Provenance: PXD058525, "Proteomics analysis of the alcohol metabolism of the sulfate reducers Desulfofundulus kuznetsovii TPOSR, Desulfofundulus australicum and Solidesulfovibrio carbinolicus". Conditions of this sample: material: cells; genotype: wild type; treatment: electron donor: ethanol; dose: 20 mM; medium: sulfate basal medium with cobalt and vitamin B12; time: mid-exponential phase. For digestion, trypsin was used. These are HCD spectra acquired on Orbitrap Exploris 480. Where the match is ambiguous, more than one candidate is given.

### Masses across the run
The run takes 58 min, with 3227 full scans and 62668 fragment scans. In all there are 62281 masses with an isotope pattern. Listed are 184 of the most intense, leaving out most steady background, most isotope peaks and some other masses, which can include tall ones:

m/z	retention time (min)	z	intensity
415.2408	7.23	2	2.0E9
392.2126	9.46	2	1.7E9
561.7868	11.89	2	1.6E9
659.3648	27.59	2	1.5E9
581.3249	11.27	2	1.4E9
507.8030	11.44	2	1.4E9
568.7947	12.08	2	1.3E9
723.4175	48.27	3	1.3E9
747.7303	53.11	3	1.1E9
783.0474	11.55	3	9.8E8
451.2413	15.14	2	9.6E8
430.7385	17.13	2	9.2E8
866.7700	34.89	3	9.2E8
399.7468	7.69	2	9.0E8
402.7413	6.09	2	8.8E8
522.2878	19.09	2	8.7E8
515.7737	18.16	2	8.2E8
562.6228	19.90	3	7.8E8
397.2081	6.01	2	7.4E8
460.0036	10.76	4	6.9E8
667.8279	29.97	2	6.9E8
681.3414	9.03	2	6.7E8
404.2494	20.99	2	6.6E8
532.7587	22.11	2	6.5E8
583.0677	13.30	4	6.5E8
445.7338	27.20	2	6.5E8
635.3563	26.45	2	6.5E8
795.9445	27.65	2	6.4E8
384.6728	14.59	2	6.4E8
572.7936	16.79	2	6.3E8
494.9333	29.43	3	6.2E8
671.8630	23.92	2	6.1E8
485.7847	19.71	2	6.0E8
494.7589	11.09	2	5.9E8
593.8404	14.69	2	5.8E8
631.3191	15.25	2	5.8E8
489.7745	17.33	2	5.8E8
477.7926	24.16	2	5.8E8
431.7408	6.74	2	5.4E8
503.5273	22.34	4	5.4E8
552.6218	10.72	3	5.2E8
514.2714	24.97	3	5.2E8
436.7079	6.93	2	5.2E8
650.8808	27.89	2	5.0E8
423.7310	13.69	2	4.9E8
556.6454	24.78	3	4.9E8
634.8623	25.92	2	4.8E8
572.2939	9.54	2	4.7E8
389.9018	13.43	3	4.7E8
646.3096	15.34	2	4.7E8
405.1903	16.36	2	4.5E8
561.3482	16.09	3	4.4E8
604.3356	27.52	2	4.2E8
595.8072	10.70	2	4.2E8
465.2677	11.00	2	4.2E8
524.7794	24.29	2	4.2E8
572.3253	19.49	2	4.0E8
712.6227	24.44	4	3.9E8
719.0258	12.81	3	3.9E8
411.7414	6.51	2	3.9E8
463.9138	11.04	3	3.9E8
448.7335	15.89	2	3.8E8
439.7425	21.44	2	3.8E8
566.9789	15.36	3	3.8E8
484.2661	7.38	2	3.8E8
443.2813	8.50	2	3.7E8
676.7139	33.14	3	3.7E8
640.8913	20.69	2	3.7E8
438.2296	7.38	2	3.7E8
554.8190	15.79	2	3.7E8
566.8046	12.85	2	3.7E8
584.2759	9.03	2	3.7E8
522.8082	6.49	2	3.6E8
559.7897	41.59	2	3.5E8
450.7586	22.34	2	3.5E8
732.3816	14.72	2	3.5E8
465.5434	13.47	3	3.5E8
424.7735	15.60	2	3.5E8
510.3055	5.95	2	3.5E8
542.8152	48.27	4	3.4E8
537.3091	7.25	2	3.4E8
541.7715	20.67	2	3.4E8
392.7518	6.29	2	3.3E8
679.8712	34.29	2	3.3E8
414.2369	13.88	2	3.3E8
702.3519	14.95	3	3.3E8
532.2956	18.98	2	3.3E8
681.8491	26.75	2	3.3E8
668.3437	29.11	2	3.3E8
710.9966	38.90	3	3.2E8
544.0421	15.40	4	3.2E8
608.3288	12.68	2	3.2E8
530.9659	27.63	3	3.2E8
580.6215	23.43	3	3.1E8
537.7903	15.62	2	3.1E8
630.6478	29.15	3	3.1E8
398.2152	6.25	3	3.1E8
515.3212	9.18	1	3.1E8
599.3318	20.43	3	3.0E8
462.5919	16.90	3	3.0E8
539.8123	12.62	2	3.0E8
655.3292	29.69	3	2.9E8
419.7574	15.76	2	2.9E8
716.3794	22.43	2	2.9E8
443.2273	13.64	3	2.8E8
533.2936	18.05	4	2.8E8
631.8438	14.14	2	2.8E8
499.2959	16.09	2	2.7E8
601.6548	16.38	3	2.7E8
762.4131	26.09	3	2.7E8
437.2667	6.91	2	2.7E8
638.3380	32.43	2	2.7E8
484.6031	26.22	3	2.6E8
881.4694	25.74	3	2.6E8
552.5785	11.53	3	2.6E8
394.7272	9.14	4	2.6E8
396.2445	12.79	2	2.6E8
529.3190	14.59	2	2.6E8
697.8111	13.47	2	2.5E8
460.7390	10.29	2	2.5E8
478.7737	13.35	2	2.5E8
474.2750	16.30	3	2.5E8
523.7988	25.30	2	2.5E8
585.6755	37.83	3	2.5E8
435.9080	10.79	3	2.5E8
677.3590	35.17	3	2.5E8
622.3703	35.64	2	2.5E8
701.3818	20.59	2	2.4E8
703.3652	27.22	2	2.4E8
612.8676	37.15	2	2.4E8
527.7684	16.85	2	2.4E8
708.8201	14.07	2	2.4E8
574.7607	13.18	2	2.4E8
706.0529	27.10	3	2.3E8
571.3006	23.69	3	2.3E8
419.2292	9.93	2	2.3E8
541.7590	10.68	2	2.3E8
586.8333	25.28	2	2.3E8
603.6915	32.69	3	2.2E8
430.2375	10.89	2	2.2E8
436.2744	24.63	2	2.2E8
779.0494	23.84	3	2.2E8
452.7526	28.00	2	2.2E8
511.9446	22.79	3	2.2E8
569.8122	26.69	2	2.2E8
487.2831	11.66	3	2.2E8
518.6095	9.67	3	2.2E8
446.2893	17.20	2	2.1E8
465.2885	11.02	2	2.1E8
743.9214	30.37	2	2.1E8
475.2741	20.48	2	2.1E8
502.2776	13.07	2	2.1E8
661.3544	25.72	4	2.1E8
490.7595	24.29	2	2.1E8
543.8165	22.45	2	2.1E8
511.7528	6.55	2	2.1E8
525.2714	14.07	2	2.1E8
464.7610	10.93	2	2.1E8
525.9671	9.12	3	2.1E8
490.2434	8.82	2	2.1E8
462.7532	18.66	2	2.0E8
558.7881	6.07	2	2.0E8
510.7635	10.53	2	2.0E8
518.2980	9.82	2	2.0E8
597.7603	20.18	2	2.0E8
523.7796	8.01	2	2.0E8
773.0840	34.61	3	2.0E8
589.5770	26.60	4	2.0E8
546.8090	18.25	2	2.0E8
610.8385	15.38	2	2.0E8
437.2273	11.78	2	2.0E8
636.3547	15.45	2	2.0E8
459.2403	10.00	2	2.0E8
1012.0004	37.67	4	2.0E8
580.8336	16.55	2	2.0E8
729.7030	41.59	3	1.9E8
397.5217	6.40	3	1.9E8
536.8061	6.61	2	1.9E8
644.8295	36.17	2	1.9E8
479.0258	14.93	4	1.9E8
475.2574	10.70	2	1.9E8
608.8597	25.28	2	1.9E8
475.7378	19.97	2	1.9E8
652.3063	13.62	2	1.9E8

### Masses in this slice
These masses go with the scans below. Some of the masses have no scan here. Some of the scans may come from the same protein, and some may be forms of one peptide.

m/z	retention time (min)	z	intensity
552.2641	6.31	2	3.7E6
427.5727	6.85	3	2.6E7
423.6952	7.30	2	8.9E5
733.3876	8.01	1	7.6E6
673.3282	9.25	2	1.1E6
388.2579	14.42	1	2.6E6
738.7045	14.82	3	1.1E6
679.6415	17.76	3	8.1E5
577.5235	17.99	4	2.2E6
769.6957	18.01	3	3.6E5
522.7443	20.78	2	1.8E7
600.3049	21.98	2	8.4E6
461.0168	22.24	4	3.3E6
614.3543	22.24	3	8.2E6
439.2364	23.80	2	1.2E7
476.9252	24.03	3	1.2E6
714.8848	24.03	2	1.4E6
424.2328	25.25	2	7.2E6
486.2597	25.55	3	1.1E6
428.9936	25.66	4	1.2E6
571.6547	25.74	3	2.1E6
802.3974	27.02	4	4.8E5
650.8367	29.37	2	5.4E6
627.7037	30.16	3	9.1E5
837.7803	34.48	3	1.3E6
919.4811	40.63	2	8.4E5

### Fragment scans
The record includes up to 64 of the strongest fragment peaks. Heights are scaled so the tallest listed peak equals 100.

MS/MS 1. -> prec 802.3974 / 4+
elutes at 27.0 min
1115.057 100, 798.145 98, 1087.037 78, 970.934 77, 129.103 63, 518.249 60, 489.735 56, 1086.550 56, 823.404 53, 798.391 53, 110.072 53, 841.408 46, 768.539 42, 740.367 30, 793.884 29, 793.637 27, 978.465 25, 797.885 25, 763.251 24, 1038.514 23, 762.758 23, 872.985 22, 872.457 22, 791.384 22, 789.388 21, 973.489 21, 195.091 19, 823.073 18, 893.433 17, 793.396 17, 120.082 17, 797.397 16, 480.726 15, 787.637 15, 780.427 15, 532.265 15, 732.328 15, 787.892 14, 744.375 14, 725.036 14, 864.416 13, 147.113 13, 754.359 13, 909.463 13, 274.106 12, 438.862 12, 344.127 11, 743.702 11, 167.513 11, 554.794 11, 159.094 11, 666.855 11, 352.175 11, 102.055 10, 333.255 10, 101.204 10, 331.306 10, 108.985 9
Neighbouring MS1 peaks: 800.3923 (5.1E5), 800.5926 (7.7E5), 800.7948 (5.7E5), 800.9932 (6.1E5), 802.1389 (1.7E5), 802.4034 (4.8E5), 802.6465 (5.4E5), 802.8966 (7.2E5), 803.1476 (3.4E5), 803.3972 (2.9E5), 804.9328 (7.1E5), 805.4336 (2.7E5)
Identified fragments: 532.27 (y4) | 872.46 (y15^2) | 973.49 (y17^2) | 1086.55 (y19^2) | 1115.06 (y20^2) | 743.70 (y20^3) | 789.39 (y21^3) | 823.07 (y22^3) | 740.37 (b6) | 841.41 (b7) | 978.47 (b8) | 489.74 (b8^2) | 518.25 (b9^2) | 732.33 (b13^2) | 823.40 (b7-18) | 480.73 (b8-18^2) | 797.89 (precursor-18^4) | 798.15 (precursor-17^4) | 274.11 (internal SDA) | 102.06 (imm E) | 110.07 (imm H) | 798.39 (precursor-17^4 13C)
Likeliest peptide: RVPEEETHGPESDALIRATQESLEHYGR, probability 0.90
Protein: Lon protease (lon, A0A4P6HRY7, Solidesulfovibrio carbinolicus)

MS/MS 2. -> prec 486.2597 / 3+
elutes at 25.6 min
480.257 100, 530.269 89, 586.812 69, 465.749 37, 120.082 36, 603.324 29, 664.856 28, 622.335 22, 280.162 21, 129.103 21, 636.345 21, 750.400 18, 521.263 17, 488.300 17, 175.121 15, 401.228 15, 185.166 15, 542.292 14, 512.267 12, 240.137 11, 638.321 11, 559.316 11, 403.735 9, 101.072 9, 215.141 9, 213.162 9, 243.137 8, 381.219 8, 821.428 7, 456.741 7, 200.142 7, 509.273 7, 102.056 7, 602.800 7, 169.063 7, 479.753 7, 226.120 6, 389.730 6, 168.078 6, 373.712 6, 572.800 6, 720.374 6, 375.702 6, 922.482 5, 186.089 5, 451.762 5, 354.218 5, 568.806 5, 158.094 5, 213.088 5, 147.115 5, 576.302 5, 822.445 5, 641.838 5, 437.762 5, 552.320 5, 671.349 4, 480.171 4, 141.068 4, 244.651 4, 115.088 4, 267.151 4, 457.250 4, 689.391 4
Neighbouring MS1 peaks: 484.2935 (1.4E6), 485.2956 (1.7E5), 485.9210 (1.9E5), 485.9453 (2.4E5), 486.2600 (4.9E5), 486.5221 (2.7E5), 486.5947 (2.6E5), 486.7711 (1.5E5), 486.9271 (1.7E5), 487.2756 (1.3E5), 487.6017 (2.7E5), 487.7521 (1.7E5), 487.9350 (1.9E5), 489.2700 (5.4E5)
Identified fragments: 175.12 (y1) | 559.32 (y4) | 280.16 (y4^2) | 401.23 (y6^2) | 465.75 (y7^2) | 530.27 (y8^2) | 586.81 (y9^2) | 636.35 (y10^2) | 664.86 (y11^2) | 186.09 (b2) | 641.84 (b11^2) | 542.29 (y4-17) | 456.74 (y7-18^2) | 521.26 (y8-18^2) | 168.08 (b2-18) | 169.06 (b2-17) | 267.15 (b3-18) | 381.22 (b4-17) | 509.27 (b5-18) | 638.32 (b6-18) | 101.07 (a1) | 158.09 (a2) | 480.26 (precursor-18^3) | 185.17 (internal VL-28) | 213.16 (internal VL) | 215.14 (internal LE-28) | 243.14 (internal LE) | 102.06 (imm E)
Likeliest peptide: QGVLEELEPMRR, probability 0.99
Protein: Lon protease (lon, A0A4P6HRY7, Solidesulfovibrio carbinolicus)

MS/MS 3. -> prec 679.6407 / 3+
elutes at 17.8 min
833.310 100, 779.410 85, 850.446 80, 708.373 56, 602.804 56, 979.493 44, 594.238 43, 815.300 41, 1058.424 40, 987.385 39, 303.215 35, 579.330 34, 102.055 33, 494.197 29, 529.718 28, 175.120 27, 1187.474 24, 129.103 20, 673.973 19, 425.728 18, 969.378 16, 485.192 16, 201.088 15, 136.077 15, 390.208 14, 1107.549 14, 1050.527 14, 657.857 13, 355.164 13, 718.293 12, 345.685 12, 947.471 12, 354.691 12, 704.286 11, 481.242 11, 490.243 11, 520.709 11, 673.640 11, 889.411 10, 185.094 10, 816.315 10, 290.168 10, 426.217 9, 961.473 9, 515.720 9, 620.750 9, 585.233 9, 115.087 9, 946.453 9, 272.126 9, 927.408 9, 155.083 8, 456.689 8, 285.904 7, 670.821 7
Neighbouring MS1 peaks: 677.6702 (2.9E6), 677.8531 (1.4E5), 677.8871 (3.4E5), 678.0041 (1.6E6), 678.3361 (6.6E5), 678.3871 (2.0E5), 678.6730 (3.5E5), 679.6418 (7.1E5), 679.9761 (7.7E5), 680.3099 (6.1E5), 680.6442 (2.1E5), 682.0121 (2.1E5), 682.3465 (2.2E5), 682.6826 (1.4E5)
Identified fragments: 175.12 (y1) | 303.22 (y2) | 579.33 (y4) | 290.17 (y4^2) | 708.37 (y5) | 354.69 (y5^2) | 779.41 (y6) | 390.21 (y6^2) | 850.45 (y7) | 425.73 (y7^2) | 979.49 (y8) | 490.24 (y8^2) | 1050.53 (y9) | 1107.55 (y10) | 602.80 (y11^2) | 718.29 (b6) | 833.31 (b7) | 987.39 (b9) | 494.20 (b9^2) | 1058.42 (b10) | 529.72 (b10^2) | 1187.47 (b11) | 594.24 (b11^2) | 345.69 (y5-18^2) | 961.47 (y8-18) | 481.24 (y8-18^2) | 815.30 (b7-18) | 456.69 (b8-18^2) | 969.38 (b9-18) | 485.19 (b9-18^2) | 520.71 (b10-18^2) | 585.23 (b11-18^2) | 620.75 (b12-18^2) | 102.06 (a1) | 673.64 (precursor-18^3) | 673.97 (precursor-17^3) | 155.08 (internal PG) | 201.09 (internal AE) | 272.13 (internal AEA) | 355.16 (internal PGAE)
Likeliest peptide: EMGREDDPGAEAAEFEKR, probability 0.99
Protein: Lon protease (lon, A0A4P6HRY7, Solidesulfovibrio carbinolicus)

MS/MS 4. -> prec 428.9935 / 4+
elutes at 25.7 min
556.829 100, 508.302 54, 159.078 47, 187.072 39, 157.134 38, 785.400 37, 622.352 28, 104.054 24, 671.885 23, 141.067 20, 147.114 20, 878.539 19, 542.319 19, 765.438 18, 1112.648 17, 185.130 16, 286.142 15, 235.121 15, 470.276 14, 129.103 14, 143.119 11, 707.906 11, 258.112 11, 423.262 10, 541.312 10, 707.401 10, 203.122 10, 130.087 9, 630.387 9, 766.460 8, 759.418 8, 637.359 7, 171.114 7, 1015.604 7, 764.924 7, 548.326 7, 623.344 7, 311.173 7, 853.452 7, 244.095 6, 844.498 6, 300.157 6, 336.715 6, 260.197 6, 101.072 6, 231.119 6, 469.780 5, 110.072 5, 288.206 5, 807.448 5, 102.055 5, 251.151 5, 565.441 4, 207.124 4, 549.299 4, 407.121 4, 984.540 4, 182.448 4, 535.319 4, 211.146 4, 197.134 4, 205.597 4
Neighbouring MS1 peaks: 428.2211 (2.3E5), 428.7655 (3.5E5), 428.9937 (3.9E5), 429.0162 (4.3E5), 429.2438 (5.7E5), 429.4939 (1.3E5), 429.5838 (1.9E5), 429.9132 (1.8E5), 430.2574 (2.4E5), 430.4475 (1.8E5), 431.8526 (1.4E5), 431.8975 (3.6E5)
Identified fragments: 147.11 (y1) | 260.20 (y2) | 423.26 (y3) | 637.36 (y5) | 878.54 (y7) | 1015.60 (y8) | 508.30 (y8^2) | 1112.65 (y9) | 556.83 (y9^2) | 622.35 (y10^2) | 671.89 (y11^2) | 707.40 (y12^2) | 764.92 (y13^2) | 185.13 (b2) | 300.16 (b3) | 129.10 (y1-18) | 130.09 (y1-17) | 548.33 (y9-17^2) | 157.13 (a2) | 143.12 (internal AV-28) | 159.08 (internal AD-28) | 171.11 (internal AV) | 187.07 (internal AD) | 203.12 (internal VM-28) | 207.12 (internal PH-28) | 231.12 (internal VM) | 235.12 (internal PH) | 251.15 (internal HL) | 258.11 (internal ADA) | 286.14 (internal DAV) | 104.05 (imm M) | 110.07 (imm H) | 707.91 (y12^2 13C)
Likeliest peptide: LADAVMPHLKVDYIK, probability 0.99
Protein: Lon protease (lon, A0A4P6HRY7, Solidesulfovibrio carbinolicus)

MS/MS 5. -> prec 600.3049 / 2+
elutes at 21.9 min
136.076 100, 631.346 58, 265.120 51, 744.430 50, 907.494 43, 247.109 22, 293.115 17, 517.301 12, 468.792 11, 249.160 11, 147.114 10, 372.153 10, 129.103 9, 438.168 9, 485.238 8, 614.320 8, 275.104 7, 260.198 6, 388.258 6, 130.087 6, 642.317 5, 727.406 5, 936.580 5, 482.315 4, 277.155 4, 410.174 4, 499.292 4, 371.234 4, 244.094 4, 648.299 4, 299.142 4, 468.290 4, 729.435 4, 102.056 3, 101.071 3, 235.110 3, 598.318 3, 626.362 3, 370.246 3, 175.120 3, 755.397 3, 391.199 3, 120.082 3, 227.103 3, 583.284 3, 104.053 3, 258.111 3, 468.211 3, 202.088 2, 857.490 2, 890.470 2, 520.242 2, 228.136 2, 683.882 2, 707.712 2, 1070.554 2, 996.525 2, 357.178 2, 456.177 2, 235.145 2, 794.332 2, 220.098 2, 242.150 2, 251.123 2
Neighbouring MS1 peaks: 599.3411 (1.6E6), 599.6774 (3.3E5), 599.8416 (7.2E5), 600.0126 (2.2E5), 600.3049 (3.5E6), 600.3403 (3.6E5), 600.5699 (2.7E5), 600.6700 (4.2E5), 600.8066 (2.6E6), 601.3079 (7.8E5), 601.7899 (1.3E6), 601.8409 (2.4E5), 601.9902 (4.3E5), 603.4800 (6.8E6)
Identified fragments: 147.11 (y1) | 260.20 (y2) | 388.26 (y3) | 517.30 (y4) | 631.35 (y5) | 744.43 (y6) | 907.49 (y7) | 1070.55 (y8) | 293.12 (b2) | 456.18 (b3) | 129.10 (y1-18) | 130.09 (y1-17) | 370.25 (y3-18) | 371.23 (y3-17) | 499.29 (y4-18) | 614.32 (y5-17) | 727.41 (y6-17) | 890.47 (y7-17) | 275.10 (b2-18) | 438.17 (b3-18) | 102.06 (a1) | 265.12 (a2) | 228.14 (internal LN) | 242.15 (internal QI) | 244.09 (internal NE) | 249.16 (internal YL-28) | 258.11 (internal EQ) | 277.16 (internal YL) | 357.18 (internal LNE) | 372.15 (internal NEQ) | 391.20 (internal YLN) | 485.24 (internal LNEQ) | 520.24 (internal YLNE) | 101.07 (imm Q) | 136.08 (imm Y)
Likeliest peptide: EYYLNEQIK, probability 0.99
Protein: Lon protease (lon, A0A4P6HRY7, Solidesulfovibrio carbinolicus)

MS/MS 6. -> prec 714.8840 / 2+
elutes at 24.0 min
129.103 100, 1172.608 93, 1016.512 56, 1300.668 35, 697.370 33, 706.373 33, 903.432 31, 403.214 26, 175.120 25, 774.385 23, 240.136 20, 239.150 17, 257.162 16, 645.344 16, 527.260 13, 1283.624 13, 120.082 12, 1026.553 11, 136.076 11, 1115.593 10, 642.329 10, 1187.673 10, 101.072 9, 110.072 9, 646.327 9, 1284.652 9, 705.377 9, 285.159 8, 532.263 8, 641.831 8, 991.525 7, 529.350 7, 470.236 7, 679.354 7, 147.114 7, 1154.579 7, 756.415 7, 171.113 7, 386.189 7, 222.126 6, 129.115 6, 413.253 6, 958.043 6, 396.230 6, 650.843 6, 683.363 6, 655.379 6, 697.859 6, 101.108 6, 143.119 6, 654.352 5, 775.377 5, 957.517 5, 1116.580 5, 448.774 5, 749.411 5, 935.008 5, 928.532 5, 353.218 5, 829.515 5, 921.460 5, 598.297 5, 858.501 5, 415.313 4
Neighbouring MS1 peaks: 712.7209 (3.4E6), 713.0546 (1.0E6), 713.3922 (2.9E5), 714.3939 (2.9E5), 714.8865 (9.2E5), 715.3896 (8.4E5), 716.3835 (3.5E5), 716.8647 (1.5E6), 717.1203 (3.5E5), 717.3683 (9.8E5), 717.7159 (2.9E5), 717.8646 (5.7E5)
Identified fragments: 175.12 (y1) | 403.21 (y3) | 532.26 (y4) | 645.34 (y5) | 774.39 (y6) | 903.43 (y7) | 1016.51 (y8) | 1115.59 (y9) | 1172.61 (y10) | 1300.67 (y11) | 650.84 (y11^2) | 257.16 (b2) | 413.25 (b4) | 655.38 (b6) | 1026.55 (b9) | 386.19 (y3-17) | 1154.58 (y10-18) | 1283.62 (y11-17) | 641.83 (y11-18^2) | 642.33 (y11-17^2) | 239.15 (b2-18) | 240.14 (b2-17) | 396.23 (b4-17) | 101.11 (a1) | 706.37 (precursor-17^2) | 285.16 (internal QGV) | 101.07 (imm Q) | 129.12 (imm R)
Likeliest peptide: KQGVLEELEPMR, probability 0.99
Protein: Lon protease (lon, A0A4P6HRY7, Solidesulfovibrio carbinolicus)

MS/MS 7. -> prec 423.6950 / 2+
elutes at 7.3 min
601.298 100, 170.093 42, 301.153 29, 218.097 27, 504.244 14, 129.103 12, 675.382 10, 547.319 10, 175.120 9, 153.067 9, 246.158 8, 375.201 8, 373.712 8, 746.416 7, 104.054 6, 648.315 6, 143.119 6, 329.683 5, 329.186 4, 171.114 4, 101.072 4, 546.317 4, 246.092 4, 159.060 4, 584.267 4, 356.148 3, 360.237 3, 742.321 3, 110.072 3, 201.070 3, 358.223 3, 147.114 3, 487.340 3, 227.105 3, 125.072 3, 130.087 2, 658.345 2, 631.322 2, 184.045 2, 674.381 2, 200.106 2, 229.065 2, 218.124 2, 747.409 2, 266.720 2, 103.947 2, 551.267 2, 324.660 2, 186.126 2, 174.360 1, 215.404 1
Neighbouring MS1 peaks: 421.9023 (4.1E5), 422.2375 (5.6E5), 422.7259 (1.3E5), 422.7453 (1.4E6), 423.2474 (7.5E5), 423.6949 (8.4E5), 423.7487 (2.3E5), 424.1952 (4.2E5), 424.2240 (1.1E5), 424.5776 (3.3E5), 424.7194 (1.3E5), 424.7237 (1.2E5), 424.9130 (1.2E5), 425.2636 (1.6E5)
Identified fragments: 175.12 (y1) | 246.16 (y2) | 375.20 (y3) | 504.24 (y4) | 601.30 (y5) | 301.15 (y5^2) | 246.09 (b2) | 584.27 (y5-17) | 229.07 (b2-17) | 218.10 (a2) | 227.11 (internal PE) | 356.15 (internal PEE) | 104.05 (imm M)
Likeliest peptide: NMPEEAR, probability 0.99
Protein: Lon protease (lon, A0A4P6HRY7, Solidesulfovibrio carbinolicus)

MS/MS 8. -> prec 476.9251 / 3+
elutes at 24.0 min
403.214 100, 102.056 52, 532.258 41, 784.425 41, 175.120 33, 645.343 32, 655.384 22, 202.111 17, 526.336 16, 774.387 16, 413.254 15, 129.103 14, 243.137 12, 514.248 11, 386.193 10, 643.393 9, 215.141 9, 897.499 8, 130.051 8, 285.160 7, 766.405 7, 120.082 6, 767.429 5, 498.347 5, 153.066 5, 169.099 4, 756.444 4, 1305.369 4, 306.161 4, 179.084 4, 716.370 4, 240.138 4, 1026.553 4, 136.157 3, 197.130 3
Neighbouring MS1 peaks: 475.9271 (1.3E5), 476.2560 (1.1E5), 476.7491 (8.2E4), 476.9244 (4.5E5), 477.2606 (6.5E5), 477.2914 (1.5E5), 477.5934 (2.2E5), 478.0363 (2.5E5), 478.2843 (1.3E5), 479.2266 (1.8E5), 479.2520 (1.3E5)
The same neutral mass as scan 6, at another charge and at about the same time. Recurring here: that scan's b4, b6, b9, y1, y3, y4, y5 and y6.
Identified fragments: 175.12 (y1) | 306.16 (y2) | 403.21 (y3) | 202.11 (y3^2) | 532.26 (y4) | 645.34 (y5) | 774.39 (y6) | 413.25 (b4) | 526.34 (b5) | 655.38 (b6) | 784.43 (b7) | 1026.55 (b9) | 514.25 (y4-18) | 240.14 (b2-17) | 120.08 (b2-18^2) | 215.14 (internal LE-28) | 243.14 (internal LE) | 102.06 (imm E)
Likeliest peptide: KQGVLEELEPMR, probability 0.99
Protein: Lon protease (lon, A0A4P6HRY7, Solidesulfovibrio carbinolicus)

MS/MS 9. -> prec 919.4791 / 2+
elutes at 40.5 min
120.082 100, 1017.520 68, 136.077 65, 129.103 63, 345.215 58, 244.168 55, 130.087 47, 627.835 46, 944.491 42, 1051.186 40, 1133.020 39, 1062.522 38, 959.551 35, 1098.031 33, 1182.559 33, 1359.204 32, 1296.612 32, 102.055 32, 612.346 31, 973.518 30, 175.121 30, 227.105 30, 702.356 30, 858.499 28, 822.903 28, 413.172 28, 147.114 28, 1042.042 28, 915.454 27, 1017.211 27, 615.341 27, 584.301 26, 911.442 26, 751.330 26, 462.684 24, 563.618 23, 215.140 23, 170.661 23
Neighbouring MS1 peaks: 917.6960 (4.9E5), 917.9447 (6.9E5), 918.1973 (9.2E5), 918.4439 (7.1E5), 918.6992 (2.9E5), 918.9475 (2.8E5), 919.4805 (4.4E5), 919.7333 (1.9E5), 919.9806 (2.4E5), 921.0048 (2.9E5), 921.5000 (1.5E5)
Identified fragments: -
Likeliest peptide: no reliable match

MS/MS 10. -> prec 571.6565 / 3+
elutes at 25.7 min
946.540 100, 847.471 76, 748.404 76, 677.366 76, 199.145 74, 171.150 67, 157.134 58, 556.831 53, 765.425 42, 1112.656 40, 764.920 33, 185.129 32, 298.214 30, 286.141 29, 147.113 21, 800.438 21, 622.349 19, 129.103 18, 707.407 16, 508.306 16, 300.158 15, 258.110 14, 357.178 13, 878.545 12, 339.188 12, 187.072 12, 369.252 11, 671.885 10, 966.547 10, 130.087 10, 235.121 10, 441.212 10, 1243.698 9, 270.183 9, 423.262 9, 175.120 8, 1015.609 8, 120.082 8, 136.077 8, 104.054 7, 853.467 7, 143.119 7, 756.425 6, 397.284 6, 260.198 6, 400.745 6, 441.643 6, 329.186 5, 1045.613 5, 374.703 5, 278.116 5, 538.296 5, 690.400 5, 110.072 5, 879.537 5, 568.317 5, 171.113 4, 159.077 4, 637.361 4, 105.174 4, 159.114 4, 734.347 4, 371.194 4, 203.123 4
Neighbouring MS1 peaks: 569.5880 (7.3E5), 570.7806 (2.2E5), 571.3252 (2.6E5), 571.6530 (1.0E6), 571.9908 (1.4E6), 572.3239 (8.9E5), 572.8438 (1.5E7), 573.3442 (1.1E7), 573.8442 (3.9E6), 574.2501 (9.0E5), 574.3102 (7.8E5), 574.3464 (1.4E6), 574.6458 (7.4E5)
The same neutral mass as scan 4, at another charge and at about the same time. Recurring here: that scan's y8, y8^2, y9, y9^2, y10^2, y11^2, y12^2 and y13^2.
Identified fragments: 147.11 (y1) | 260.20 (y2) | 423.26 (y3) | 538.30 (y4) | 637.36 (y5) | 878.55 (y7) | 1015.61 (y8) | 508.31 (y8^2) | 1112.66 (y9) | 556.83 (y9^2) | 1243.70 (y10) | 622.35 (y10^2) | 671.89 (y11^2) | 707.41 (y12^2) | 764.92 (y13^2) | 800.44 (y14^2) | 185.13 (b2) | 300.16 (b3) | 371.19 (b4) | 129.10 (y1-18) | 130.09 (y1-17) | 157.13 (a2) | 258.11 (internal ADA) | 286.14 (internal DAV) | 357.18 (internal ADAV) | 690.40 (internal PHLKVD) | 104.05 (imm M) | 110.07 (imm H) | 136.08 (imm Y) | 765.43 (y13^2 13C)
Likeliest peptide: LADAVMPHLKVDYIK, probability 0.99
Protein: Lon protease (lon, A0A4P6HRY7, Solidesulfovibrio carbinolicus)

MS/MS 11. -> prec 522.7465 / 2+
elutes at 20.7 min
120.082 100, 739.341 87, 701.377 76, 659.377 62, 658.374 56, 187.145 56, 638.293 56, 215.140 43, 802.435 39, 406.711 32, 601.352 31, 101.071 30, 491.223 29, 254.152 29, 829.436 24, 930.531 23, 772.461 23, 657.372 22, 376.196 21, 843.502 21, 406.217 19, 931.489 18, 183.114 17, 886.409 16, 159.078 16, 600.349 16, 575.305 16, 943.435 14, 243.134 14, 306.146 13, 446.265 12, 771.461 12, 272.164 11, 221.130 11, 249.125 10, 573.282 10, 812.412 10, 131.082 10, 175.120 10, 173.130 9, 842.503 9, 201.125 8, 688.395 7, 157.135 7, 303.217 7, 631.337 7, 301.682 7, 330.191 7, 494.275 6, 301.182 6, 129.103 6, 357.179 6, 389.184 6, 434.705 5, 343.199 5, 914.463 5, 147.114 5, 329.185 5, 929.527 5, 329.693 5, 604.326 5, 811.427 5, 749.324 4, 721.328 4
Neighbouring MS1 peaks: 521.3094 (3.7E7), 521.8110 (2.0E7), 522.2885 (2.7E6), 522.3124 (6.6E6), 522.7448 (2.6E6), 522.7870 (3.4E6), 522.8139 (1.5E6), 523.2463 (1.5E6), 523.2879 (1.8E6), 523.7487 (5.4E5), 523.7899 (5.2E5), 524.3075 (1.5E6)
Identified fragments: 175.12 (y1) | 376.20 (y3) | 491.22 (y4) | 638.29 (y5) | 739.34 (y6) | 886.41 (y7) | 943.44 (y8) | 159.08 (b2) | 306.15 (b3) | 721.33 (y6-18) | 434.71 (y7-18^2) | 389.18 (b4-18) | 131.08 (a2) | 120.08 (imm F)
Likeliest peptide: TGFTFDSNR, probability 0.99
Protein: Lon protease (lon, A0A4P6HRY7, Solidesulfovibrio carbinolicus)

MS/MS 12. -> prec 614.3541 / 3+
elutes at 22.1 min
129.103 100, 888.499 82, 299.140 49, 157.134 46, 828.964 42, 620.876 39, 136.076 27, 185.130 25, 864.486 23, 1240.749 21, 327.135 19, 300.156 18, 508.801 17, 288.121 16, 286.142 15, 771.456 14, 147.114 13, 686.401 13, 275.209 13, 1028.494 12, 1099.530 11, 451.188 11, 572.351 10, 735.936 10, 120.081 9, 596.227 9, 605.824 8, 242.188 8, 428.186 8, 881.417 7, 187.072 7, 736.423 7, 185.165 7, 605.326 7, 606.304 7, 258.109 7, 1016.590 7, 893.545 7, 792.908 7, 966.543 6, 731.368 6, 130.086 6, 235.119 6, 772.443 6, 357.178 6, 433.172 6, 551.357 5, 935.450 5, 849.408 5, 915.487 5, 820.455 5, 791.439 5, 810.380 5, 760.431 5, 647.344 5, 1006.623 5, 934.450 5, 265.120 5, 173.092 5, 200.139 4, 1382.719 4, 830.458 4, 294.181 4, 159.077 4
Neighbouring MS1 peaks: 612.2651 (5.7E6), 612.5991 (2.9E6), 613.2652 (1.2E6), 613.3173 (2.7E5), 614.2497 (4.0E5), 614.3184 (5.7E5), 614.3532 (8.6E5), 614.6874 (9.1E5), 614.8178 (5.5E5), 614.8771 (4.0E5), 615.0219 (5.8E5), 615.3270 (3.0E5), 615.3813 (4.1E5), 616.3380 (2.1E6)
Relative to scan 10, this peptide measures about 128.09 Da heavier. Shared peaks include scan 10's b2, b3 and y1. Shifted by that mass, divided by the ion's charge: scan 10's y3 to 551.36 (y4 here), y7 to 1006.62 (y8 here), y8^2 to 572.35 (y9^2 here), y9 to 1240.75 (y10 here), y9^2 to 620.88 (y10^2 here).
Identified fragments: 147.11 (y1) | 275.21 (y2) | 551.36 (y4) | 893.55 (y7) | 1006.62 (y8) | 572.35 (y9^2) | 1240.75 (y10) | 620.88 (y10^2) | 686.40 (y11^2) | 735.94 (y12^2) | 771.46 (y13^2) | 828.96 (y14^2) | 864.49 (y15^2) | 185.13 (b2) | 300.16 (b3) | 129.10 (y1-18) | 130.09 (y1-17) | 820.46 (y14-17^2) | 157.13 (a2) | 258.11 (internal ADA) | 286.14 (internal DAV) | 357.18 (internal ADAV) | 136.08 (imm Y)
Likeliest peptide: LADAVMPHLKVDYIKK, probability 0.99
Protein: Lon protease (lon, A0A4P6HRY7, Solidesulfovibrio carbinolicus)

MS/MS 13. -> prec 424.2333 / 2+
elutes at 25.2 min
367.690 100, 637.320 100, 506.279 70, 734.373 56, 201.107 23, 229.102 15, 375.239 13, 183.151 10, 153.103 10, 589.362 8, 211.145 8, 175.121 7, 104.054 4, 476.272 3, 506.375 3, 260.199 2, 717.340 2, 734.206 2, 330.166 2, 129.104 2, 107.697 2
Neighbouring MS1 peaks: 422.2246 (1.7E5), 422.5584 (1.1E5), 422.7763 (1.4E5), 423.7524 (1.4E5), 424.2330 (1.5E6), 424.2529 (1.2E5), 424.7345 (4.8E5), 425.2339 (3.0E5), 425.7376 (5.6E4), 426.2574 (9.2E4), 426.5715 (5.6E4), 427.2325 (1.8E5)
Identified fragments: 175.12 (y1) | 375.24 (y3) | 506.28 (y4) | 637.32 (y5) | 734.37 (y6) | 367.69 (y6^2) | 211.15 (b2) | 717.34 (y6-17) | 183.15 (a2) | 201.11 (internal PM-28) | 229.10 (internal PM) | 104.05 (imm M)
Likeliest peptide: LPMMSLR, probability 0.99
Protein: Lon protease (lon, A0A4P6HRY7, Solidesulfovibrio carbinolicus)

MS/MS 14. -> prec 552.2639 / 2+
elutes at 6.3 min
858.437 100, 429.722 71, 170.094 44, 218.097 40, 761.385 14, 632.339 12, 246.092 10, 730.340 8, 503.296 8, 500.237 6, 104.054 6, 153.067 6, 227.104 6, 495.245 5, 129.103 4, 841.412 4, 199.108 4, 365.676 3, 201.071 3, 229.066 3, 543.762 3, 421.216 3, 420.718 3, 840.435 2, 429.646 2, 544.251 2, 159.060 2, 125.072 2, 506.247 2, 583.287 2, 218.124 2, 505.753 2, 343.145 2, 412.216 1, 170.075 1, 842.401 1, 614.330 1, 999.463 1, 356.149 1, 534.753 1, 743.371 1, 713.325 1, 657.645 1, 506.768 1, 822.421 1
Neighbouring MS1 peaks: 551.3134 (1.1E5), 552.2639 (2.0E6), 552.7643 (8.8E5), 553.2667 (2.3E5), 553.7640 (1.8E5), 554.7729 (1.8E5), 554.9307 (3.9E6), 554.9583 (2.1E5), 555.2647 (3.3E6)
Relative to scan 7, this peptide measures about 257.14 Da heavier. The peaks in common include that scan's b2. Shifted by that mass, divided by the ion's charge: scan 7's y2 to 503.30 (y4 here), y3 to 632.34 (y5 here), y4 to 761.39 (y6 here), y5 to 858.44 (y7 here), y5^2 to 429.72 (y7^2 here).
Identified fragments: 503.30 (y4) | 632.34 (y5) | 761.39 (y6) | 858.44 (y7) | 429.72 (y7^2) | 495.25 (y8^2) | 246.09 (b2) | 343.15 (b3) | 129.10 (y1-18) | 614.33 (y5-18) | 743.37 (y6-18) | 841.41 (y7-17) | 420.72 (y7-18^2) | 229.07 (b2-17) | 218.10 (a2) | 199.11 (internal PE-28) | 227.10 (internal PE) | 356.15 (internal PEE) | 583.29 (internal PEEAR) | 104.05 (imm M) | 421.22 (y7-18^2 13C)
Likeliest peptide: NMPEEAREK, probability 0.99
Protein: Lon protease (lon, A0A4P6HRY7, Solidesulfovibrio carbinolicus)

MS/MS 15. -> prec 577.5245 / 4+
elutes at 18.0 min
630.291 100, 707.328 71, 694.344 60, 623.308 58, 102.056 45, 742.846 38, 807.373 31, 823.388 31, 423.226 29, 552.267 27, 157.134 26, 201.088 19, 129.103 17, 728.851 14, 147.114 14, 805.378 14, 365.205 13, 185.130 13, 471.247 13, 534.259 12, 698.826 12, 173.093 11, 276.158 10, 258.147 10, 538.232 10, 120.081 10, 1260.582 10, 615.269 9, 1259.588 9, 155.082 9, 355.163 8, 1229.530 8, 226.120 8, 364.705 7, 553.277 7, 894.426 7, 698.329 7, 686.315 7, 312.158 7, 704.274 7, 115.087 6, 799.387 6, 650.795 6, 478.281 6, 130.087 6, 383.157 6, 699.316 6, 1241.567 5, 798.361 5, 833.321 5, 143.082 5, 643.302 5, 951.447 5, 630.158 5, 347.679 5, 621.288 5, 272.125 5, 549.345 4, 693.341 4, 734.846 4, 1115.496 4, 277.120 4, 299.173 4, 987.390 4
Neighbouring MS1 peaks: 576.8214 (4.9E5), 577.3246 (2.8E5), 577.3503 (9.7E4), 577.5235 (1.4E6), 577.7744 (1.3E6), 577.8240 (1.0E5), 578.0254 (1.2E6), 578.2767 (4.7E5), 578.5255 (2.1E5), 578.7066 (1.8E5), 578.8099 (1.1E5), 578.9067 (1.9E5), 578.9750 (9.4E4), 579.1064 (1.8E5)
Identified fragments: 147.11 (y1) | 276.16 (y2) | 423.23 (y3) | 552.27 (y4) | 623.31 (y5) | 312.16 (y5^2) | 694.34 (y6) | 347.68 (y6^2) | 823.39 (y7) | 894.43 (y8) | 951.45 (y9) | 185.13 (b2) | 299.17 (b3) | 630.29 (b11^2) | 707.33 (b13^2) | 742.85 (b14^2) | 807.37 (b15^2) | 129.10 (y1-18) | 130.09 (y1-17) | 258.15 (y2-18) | 534.26 (y4-18) | 805.38 (y7-18) | 1241.57 (b11-18) | 621.29 (b11-18^2) | 698.33 (b13-18^2) | 798.36 (b15-18^2) | 157.13 (a2) | 115.09 (internal AA-28) | 143.08 (internal AA) | 155.08 (internal PG) | 173.09 (internal AE-28) | 201.09 (internal AE) | 226.12 (internal PGA) | 272.13 (internal AEA) | 277.12 (internal EF) | 355.16 (internal PGAE) | 102.06 (imm E) | 120.08 (imm F)
Likeliest peptide: AINKEMGREDDPGAEAAEFEK, probability 0.99
Protein: Lon protease (lon, A0A4P6HRY7, Solidesulfovibrio carbinolicus)

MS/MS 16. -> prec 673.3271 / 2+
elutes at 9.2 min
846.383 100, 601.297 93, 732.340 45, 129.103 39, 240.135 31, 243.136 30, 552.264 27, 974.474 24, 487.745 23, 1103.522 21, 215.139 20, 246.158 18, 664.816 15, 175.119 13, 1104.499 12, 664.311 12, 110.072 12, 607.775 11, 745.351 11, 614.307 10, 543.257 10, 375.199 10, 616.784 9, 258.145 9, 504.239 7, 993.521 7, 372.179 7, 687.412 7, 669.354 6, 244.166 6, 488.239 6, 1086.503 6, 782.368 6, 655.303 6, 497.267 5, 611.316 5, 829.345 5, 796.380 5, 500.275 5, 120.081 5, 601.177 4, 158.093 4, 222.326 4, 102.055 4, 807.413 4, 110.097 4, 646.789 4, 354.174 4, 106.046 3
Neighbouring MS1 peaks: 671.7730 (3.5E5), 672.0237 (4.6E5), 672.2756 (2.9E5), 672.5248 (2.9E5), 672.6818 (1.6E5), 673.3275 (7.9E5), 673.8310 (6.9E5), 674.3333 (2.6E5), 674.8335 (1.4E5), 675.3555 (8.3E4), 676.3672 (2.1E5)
Against scan 7, the neutral mass is about 499.26 Da heavier. Shared peaks include that scan's y1, y2, y3, y4 and y5. Moved by the same mass: that scan's b2 to 745.35 (b6 here).
Identified fragments: 175.12 (y1) | 246.16 (y2) | 375.20 (y3) | 504.24 (y4) | 601.30 (y5) | 732.34 (y6) | 846.38 (y7) | 974.47 (y8) | 487.75 (y8^2) | 1103.52 (y9) | 552.26 (y9^2) | 616.78 (y10^2) | 243.14 (b2) | 372.18 (b3) | 500.28 (b4) | 614.31 (b5) | 745.35 (b6) | 158.09 (y1-17) | 829.35 (y7-17) | 1086.50 (y9-17) | 543.26 (y9-18^2) | 607.78 (y10-18^2) | 354.17 (b3-18) | 215.14 (a2) | 664.31 (precursor-18^2) | 664.82 (precursor-17^2) | 240.14 (internal EK-18) | 258.15 (internal EK) | 102.06 (imm E)
Likeliest peptide: LEEKNMPEEAR, probability 0.99
Protein: Lon protease (lon, A0A4P6HRY7, Solidesulfovibrio carbinolicus)

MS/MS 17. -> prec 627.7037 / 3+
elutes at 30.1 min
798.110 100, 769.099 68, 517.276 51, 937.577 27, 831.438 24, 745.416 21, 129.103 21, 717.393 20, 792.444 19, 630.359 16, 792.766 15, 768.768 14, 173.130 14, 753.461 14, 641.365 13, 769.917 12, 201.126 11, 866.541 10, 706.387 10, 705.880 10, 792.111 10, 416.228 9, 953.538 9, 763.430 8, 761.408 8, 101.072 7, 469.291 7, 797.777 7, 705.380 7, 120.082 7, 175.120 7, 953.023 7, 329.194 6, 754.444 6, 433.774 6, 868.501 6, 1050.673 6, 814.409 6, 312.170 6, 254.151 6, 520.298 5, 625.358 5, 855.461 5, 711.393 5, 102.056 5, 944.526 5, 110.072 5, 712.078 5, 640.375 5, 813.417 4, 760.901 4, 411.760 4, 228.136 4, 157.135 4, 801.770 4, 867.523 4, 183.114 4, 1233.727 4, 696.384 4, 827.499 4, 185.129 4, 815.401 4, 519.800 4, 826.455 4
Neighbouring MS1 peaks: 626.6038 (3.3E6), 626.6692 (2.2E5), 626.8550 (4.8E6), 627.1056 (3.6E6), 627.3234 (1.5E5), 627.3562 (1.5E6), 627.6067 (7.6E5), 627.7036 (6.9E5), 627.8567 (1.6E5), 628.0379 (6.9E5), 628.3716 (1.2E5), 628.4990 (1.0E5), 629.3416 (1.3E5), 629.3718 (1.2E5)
Identified fragments: 175.12 (y1) | 329.19 (y3) | 416.23 (y4) | 517.28 (y5) | 630.36 (y6) | 717.39 (y7) | 831.44 (y8) | 944.53 (y9) | 640.38 (b6) | 753.46 (b7) | 866.54 (b8) | 433.77 (b8^2) | 937.58 (b9) | 469.29 (b9^2) | 1050.67 (b10) | 312.17 (y3-17) | 813.42 (y8-18) | 814.41 (y8-17) | 1233.73 (b12-18) | 625.36 (internal PETILA) | 102.06 (imm E)
Likeliest peptide: KLAPETILAINSITSPGR, probability 0.99
Protein: Lon protease (lon, A0A4P6HRY7, Solidesulfovibrio carbinolicus)

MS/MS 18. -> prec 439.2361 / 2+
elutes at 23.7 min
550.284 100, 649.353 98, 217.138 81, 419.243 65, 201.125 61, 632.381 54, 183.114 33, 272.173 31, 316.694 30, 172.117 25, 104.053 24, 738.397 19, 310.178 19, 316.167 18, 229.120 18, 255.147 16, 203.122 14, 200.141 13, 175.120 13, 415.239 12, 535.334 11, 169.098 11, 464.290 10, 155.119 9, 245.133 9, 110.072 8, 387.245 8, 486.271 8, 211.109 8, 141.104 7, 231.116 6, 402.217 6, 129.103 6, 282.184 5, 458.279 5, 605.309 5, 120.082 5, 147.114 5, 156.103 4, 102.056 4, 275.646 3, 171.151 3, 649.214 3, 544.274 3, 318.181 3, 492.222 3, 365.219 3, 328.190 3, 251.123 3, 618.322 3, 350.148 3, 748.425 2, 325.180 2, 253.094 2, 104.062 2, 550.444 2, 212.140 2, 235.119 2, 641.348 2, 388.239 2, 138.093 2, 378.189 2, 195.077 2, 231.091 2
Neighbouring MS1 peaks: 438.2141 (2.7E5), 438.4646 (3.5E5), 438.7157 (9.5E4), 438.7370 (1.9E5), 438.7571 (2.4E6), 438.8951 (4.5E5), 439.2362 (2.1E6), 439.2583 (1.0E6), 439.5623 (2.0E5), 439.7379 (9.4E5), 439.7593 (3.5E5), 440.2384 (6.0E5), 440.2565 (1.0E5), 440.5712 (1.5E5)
Identified fragments: 175.12 (y1) | 272.17 (y2) | 419.24 (y3) | 550.28 (y4) | 275.65 (y4^2) | 649.35 (y5) | 325.18 (y5^2) | 748.43 (y6) | 229.12 (b2) | 328.19 (b3) | 255.15 (y2-17) | 402.22 (y3-17) | 211.11 (b2-18) | 310.18 (b3-18) | 102.06 (a1) | 201.13 (a2) | 203.12 (internal VM-28) | 231.12 (internal VM) | 378.19 (internal VMF) | 104.05 (imm M) | 120.08 (imm F)
Likeliest peptide: EVVMFPR, probability 0.99
Protein: Lon protease (lon, A0A4P6HRY7, Solidesulfovibrio carbinolicus)

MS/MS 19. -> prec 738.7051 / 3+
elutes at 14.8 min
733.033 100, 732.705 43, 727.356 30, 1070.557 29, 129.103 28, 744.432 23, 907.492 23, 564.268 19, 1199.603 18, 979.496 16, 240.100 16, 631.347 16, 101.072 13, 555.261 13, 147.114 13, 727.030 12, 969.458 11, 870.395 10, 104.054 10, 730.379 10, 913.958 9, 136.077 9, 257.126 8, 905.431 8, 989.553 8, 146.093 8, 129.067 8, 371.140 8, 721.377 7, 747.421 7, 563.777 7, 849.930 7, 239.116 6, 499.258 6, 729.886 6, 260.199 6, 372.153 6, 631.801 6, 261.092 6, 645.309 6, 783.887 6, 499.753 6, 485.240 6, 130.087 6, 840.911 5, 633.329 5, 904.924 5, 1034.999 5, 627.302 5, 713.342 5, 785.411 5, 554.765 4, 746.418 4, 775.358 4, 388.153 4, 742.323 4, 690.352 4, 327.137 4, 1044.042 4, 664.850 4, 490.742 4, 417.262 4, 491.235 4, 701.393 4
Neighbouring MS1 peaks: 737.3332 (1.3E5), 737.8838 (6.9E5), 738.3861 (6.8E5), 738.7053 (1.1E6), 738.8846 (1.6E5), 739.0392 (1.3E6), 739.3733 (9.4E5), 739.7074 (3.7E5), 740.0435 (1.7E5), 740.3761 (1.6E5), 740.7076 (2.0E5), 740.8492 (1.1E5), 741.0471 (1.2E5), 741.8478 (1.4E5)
Compared with scan 5, this peptide measures about 1014.50 Da heavier. The peaks in common include scan 5's y1, y2, y5, y6, y7 and y8.
Identified fragments: 147.11 (y1) | 260.20 (y2) | 631.35 (y5) | 744.43 (y6) | 907.49 (y7) | 1070.56 (y8) | 1199.60 (y9) | 785.41 (y12^2) | 979.50 (y15^2) | 257.13 (b2) | 645.31 (b5) | 129.10 (y1-18) | 130.09 (y1-17) | 239.12 (b2-18) | 240.10 (b2-17) | 371.14 (b3-17) | 627.30 (b5-18) | 742.32 (b6-17) | 870.40 (b7-17) | 499.26 (b8-18^2) | 563.78 (b9-18^2) | 564.27 (b9-17^2) | 904.92 (b14-18^2) | 101.07 (a1) | 732.71 (precursor-18^3) | 733.03 (precursor-17^3) | 261.09 (internal ME) | 327.14 (internal YY) | 372.15 (internal NEQ) | 485.24 (internal LNEQ) | 104.05 (imm M) | 136.08 (imm Y) | 905.43 (b14-18^2 13C)
Likeliest peptide: QQMEKNQKEYYLNEQIK, probability 0.98
Protein: Lon protease (lon, A0A4P6HRY7, Solidesulfovibrio carbinolicus)

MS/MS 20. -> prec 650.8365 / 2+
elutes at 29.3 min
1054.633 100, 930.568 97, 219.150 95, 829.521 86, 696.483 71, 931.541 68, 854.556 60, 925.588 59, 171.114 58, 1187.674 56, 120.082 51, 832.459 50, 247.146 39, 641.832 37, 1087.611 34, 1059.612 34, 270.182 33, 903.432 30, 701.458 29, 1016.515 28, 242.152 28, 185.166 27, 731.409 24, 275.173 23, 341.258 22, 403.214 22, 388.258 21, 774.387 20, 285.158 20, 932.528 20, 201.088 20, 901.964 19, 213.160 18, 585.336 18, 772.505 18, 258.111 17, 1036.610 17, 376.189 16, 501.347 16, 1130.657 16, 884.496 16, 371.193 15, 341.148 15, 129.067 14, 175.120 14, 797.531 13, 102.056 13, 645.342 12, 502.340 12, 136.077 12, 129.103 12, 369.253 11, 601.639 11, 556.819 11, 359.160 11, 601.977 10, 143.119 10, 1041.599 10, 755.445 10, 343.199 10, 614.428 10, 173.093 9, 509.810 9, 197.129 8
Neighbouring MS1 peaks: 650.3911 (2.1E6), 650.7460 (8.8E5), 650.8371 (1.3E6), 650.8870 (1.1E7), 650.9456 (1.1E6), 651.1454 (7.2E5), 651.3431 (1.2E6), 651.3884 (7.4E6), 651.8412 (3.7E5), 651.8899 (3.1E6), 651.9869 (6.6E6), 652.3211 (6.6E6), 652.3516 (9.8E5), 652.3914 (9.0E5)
Against scan 6, this peptide measures about 128.10 Da lighter. Shared peaks include scan 6's y1, y3, y5, y6, y7 and y8. Moved by the same mass: scan 6's b4 to 285.16 (b3 here).
Identified fragments: 175.12 (y1) | 403.21 (y3) | 645.34 (y5) | 774.39 (y6) | 903.43 (y7) | 1016.52 (y8) | 285.16 (b3) | 641.83 (precursor-18^2) | 102.06 (imm E)
Likeliest peptide: QGVLEELEPMR, probability 0.90
Protein: Lon protease (lon, A0A4P6HRY7, Solidesulfovibrio carbinolicus)
Probable co-eluting peptide: IGAETGASILLGAK, charge 2, m/z 650.88; its peaks: 171.11 (b2) | 242.15 (b3) | 275.17 (y3) | 371.19 (b4) | 388.26 (y4) | 501.35 (y5) | 614.43 (y6) | 701.46 (y7) | 829.52 (y9) | 930.57 (y10) | 1059.61 (y11) | 1130.66 (y12) | 1187.67 (y13)

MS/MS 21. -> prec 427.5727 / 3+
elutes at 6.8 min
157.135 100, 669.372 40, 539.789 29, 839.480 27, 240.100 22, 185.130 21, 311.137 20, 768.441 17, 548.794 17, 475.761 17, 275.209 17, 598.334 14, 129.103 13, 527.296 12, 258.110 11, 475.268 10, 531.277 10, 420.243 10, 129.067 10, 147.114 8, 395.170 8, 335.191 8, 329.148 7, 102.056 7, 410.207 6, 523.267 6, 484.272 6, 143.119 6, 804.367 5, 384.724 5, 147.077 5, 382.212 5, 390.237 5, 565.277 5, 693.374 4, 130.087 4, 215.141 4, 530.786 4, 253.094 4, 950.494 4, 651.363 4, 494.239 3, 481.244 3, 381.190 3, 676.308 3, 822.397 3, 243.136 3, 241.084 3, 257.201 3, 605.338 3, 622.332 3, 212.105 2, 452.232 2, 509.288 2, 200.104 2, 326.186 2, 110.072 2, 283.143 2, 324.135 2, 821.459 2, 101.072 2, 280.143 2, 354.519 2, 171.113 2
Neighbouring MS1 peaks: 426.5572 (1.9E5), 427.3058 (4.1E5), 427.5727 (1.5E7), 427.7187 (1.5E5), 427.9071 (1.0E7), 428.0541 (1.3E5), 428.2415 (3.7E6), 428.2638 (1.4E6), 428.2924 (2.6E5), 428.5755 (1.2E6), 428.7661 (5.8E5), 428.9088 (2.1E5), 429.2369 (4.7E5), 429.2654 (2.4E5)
Identified fragments: 147.11 (y1) | 275.21 (y2) | 390.24 (y3) | 527.30 (y4) | 598.33 (y5) | 669.37 (y6) | 335.19 (y6^2) | 768.44 (y7) | 384.72 (y7^2) | 839.48 (y8) | 420.24 (y8^2) | 484.27 (y9^2) | 548.79 (y10^2) | 605.34 (y11^2) | 185.13 (b2) | 129.10 (y1-18) | 130.09 (y1-17) | 257.20 (y2-18) | 509.29 (y4-18) | 651.36 (y6-18) | 326.19 (y6-18^2) | 475.27 (y9-18^2) | 475.76 (y9-17^2) | 539.79 (y10-18^2) | 157.14 (a2) | 143.12 (internal AV-28) | 171.11 (internal AV) | 200.10 (internal QA) | 215.14 (internal IE-28) | 240.10 (internal EQ-18) | 243.14 (internal IE) | 253.09 (internal HD) | 258.11 (internal EQ) | 280.14 (internal AAH) | 311.14 (internal EQA-18) | 324.14 (internal AHD) | 329.15 (internal EQA) | 381.19 (internal HDK) | 395.17 (internal AAHD) | 452.23 (internal AHDK) | 101.07 (imm Q) | 102.06 (imm E) | 110.07 (imm H)
Likeliest peptide: AIEQAVAAHDKK, probability 0.99
Protein: Lon protease (lon, A0A4P6HRY7, Solidesulfovibrio carbinolicus)

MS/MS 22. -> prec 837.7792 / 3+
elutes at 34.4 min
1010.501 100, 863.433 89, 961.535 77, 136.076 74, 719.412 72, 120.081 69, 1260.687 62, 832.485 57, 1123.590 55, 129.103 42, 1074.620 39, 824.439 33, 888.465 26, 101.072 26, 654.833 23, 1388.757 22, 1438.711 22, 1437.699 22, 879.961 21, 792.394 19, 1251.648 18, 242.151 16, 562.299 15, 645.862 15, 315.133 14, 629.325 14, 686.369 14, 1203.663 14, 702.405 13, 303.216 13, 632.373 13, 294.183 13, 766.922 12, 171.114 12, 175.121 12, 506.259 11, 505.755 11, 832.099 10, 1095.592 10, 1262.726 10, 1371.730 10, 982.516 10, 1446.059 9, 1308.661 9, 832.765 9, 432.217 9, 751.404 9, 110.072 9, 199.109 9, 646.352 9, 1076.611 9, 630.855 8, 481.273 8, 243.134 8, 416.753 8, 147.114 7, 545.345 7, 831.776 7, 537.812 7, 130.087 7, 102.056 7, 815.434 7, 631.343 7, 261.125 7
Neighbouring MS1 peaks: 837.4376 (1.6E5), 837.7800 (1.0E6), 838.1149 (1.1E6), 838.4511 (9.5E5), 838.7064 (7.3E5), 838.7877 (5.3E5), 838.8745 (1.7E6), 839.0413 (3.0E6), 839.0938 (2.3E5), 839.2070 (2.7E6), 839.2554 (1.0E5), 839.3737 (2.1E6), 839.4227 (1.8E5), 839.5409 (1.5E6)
Identified fragments: 175.12 (y1) | 303.22 (y2) | 545.35 (y4) | 632.37 (y5) | 719.41 (y6) | 832.49 (y7) | 416.75 (y7^2) | 961.54 (y8) | 481.27 (y8^2) | 1074.62 (y9) | 537.81 (y9^2) | 1203.66 (y10) | 1260.69 (y11) | 630.86 (y11^2) | 1388.76 (y12) | 751.40 (y13^2) | 629.33 (b5) | 792.39 (b6) | 863.43 (b7) | 432.22 (b7^2) | 1010.50 (b8) | 505.76 (b8^2) | 1123.59 (b9) | 562.30 (b9^2) | 1251.65 (b10) | 1308.66 (b11) | 654.83 (b11^2) | 1437.70 (b12) | 1371.73 (y12-17) | 686.37 (y12-17^2) | 888.47 (b15-17^2) | 1095.59 (a9) | 831.78 (precursor-18^3) | 832.10 (precursor-17^3) | 242.15 (internal LQ) | 243.13 (internal LE) | 315.13 (internal QGE) | 101.07 (imm Q) | 102.06 (imm E) | 120.08 (imm F) | 136.08 (imm Y) | 506.26 (b8^2 13C) | 1438.71 (b12 13C)
Likeliest peptide: RLEETYAFLQGEIEISSIEKR, probability 0.99
Protein: Lon protease (lon, A0A4P6HRY7, Solidesulfovibrio carbinolicus)

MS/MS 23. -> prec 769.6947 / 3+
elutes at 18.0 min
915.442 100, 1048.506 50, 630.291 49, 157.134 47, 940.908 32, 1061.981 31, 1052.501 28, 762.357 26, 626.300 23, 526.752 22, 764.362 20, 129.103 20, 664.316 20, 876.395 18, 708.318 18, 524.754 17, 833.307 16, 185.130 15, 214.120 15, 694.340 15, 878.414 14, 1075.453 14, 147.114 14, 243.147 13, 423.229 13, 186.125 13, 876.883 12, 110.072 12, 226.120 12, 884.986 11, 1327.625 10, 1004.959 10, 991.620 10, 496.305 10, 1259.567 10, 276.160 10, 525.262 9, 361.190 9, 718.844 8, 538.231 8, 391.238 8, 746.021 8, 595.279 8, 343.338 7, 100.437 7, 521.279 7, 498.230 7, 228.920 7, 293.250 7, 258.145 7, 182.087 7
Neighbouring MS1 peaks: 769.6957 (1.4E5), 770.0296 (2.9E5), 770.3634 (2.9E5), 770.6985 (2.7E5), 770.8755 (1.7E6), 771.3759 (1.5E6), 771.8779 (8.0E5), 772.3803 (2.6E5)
The same neutral mass as scan 15, at another charge and at about the same time. The peaks in common include that scan's b2, b11^2, y1, y2, y3 and y6.
Identified fragments: 147.11 (y1) | 276.16 (y2) | 423.23 (y3) | 694.34 (y6) | 1048.51 (y10) | 524.75 (y10^2) | 876.40 (y16^2) | 940.91 (y17^2) | 1004.96 (y18^2) | 1061.98 (y19^2) | 708.32 (y19^3) | 746.02 (y20^3) | 185.13 (b2) | 1259.57 (b11) | 630.29 (b11^2) | 878.41 (b17^2) | 129.10 (y1-18) | 258.15 (y2-18) | 157.13 (a2) | 226.12 (internal PGA)
Likeliest peptide: AINKEMGREDDPGAEAAEFEK, probability 0.99
Protein: Lon protease (lon, A0A4P6HRY7, Solidesulfovibrio carbinolicus)

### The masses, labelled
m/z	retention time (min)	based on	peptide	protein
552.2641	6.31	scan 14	NMPEEAREK	lon
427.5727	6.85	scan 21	AIEQAVAAHDKK	lon
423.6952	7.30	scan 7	NMPEEAR	lon
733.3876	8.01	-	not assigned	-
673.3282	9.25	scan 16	LEEKNMPEEAR	lon
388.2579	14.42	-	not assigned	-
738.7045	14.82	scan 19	QQMEKNQKEYYLNEQIK	lon
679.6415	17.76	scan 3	EMGREDDPGAEAAEFEKR	lon
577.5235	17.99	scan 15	AINKEMGREDDPGAEAAEFEK	lon
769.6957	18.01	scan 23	AINKEMGREDDPGAEAAEFEK	lon
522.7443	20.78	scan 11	TGFTFDSNR	lon
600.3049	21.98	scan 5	EYYLNEQIK	lon
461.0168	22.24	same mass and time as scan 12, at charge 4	LADAVMPHLKVDYIKK	lon
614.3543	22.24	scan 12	LADAVMPHLKVDYIKK	lon
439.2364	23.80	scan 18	EVVMFPR	lon
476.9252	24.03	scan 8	KQGVLEELEPMR	lon
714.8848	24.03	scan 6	KQGVLEELEPMR	lon
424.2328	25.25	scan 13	LPMMSLR	lon
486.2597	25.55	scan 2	QGVLEELEPMRR	lon
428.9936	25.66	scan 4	LADAVMPHLKVDYIK	lon
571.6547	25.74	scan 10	LADAVMPHLKVDYIK	lon
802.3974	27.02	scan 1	RVPEEETHGPESDALIRATQESLEHYGR	lon
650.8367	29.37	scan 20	QGVLEELEPMR	lon
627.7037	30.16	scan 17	KLAPETILAINSITSPGR	lon
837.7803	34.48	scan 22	RLEETYAFLQGEIEISSIEKR	lon
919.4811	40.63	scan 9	not assigned	-

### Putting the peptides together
- Scans 1, 2, 3, 4, 5, 6, 7, 8, 10, 11, 12, 13, 14, 15, 16, 17, 18, 19, 20, 21, 22 and 23: 19 peptides of Lon protease (lon, A0A4P6HRY7, Solidesulfovibrio carbinolicus). These scans cover residues 2-10, 18-31, 46-57, 128-155, 159-224 and 231-282 of its 819 residues.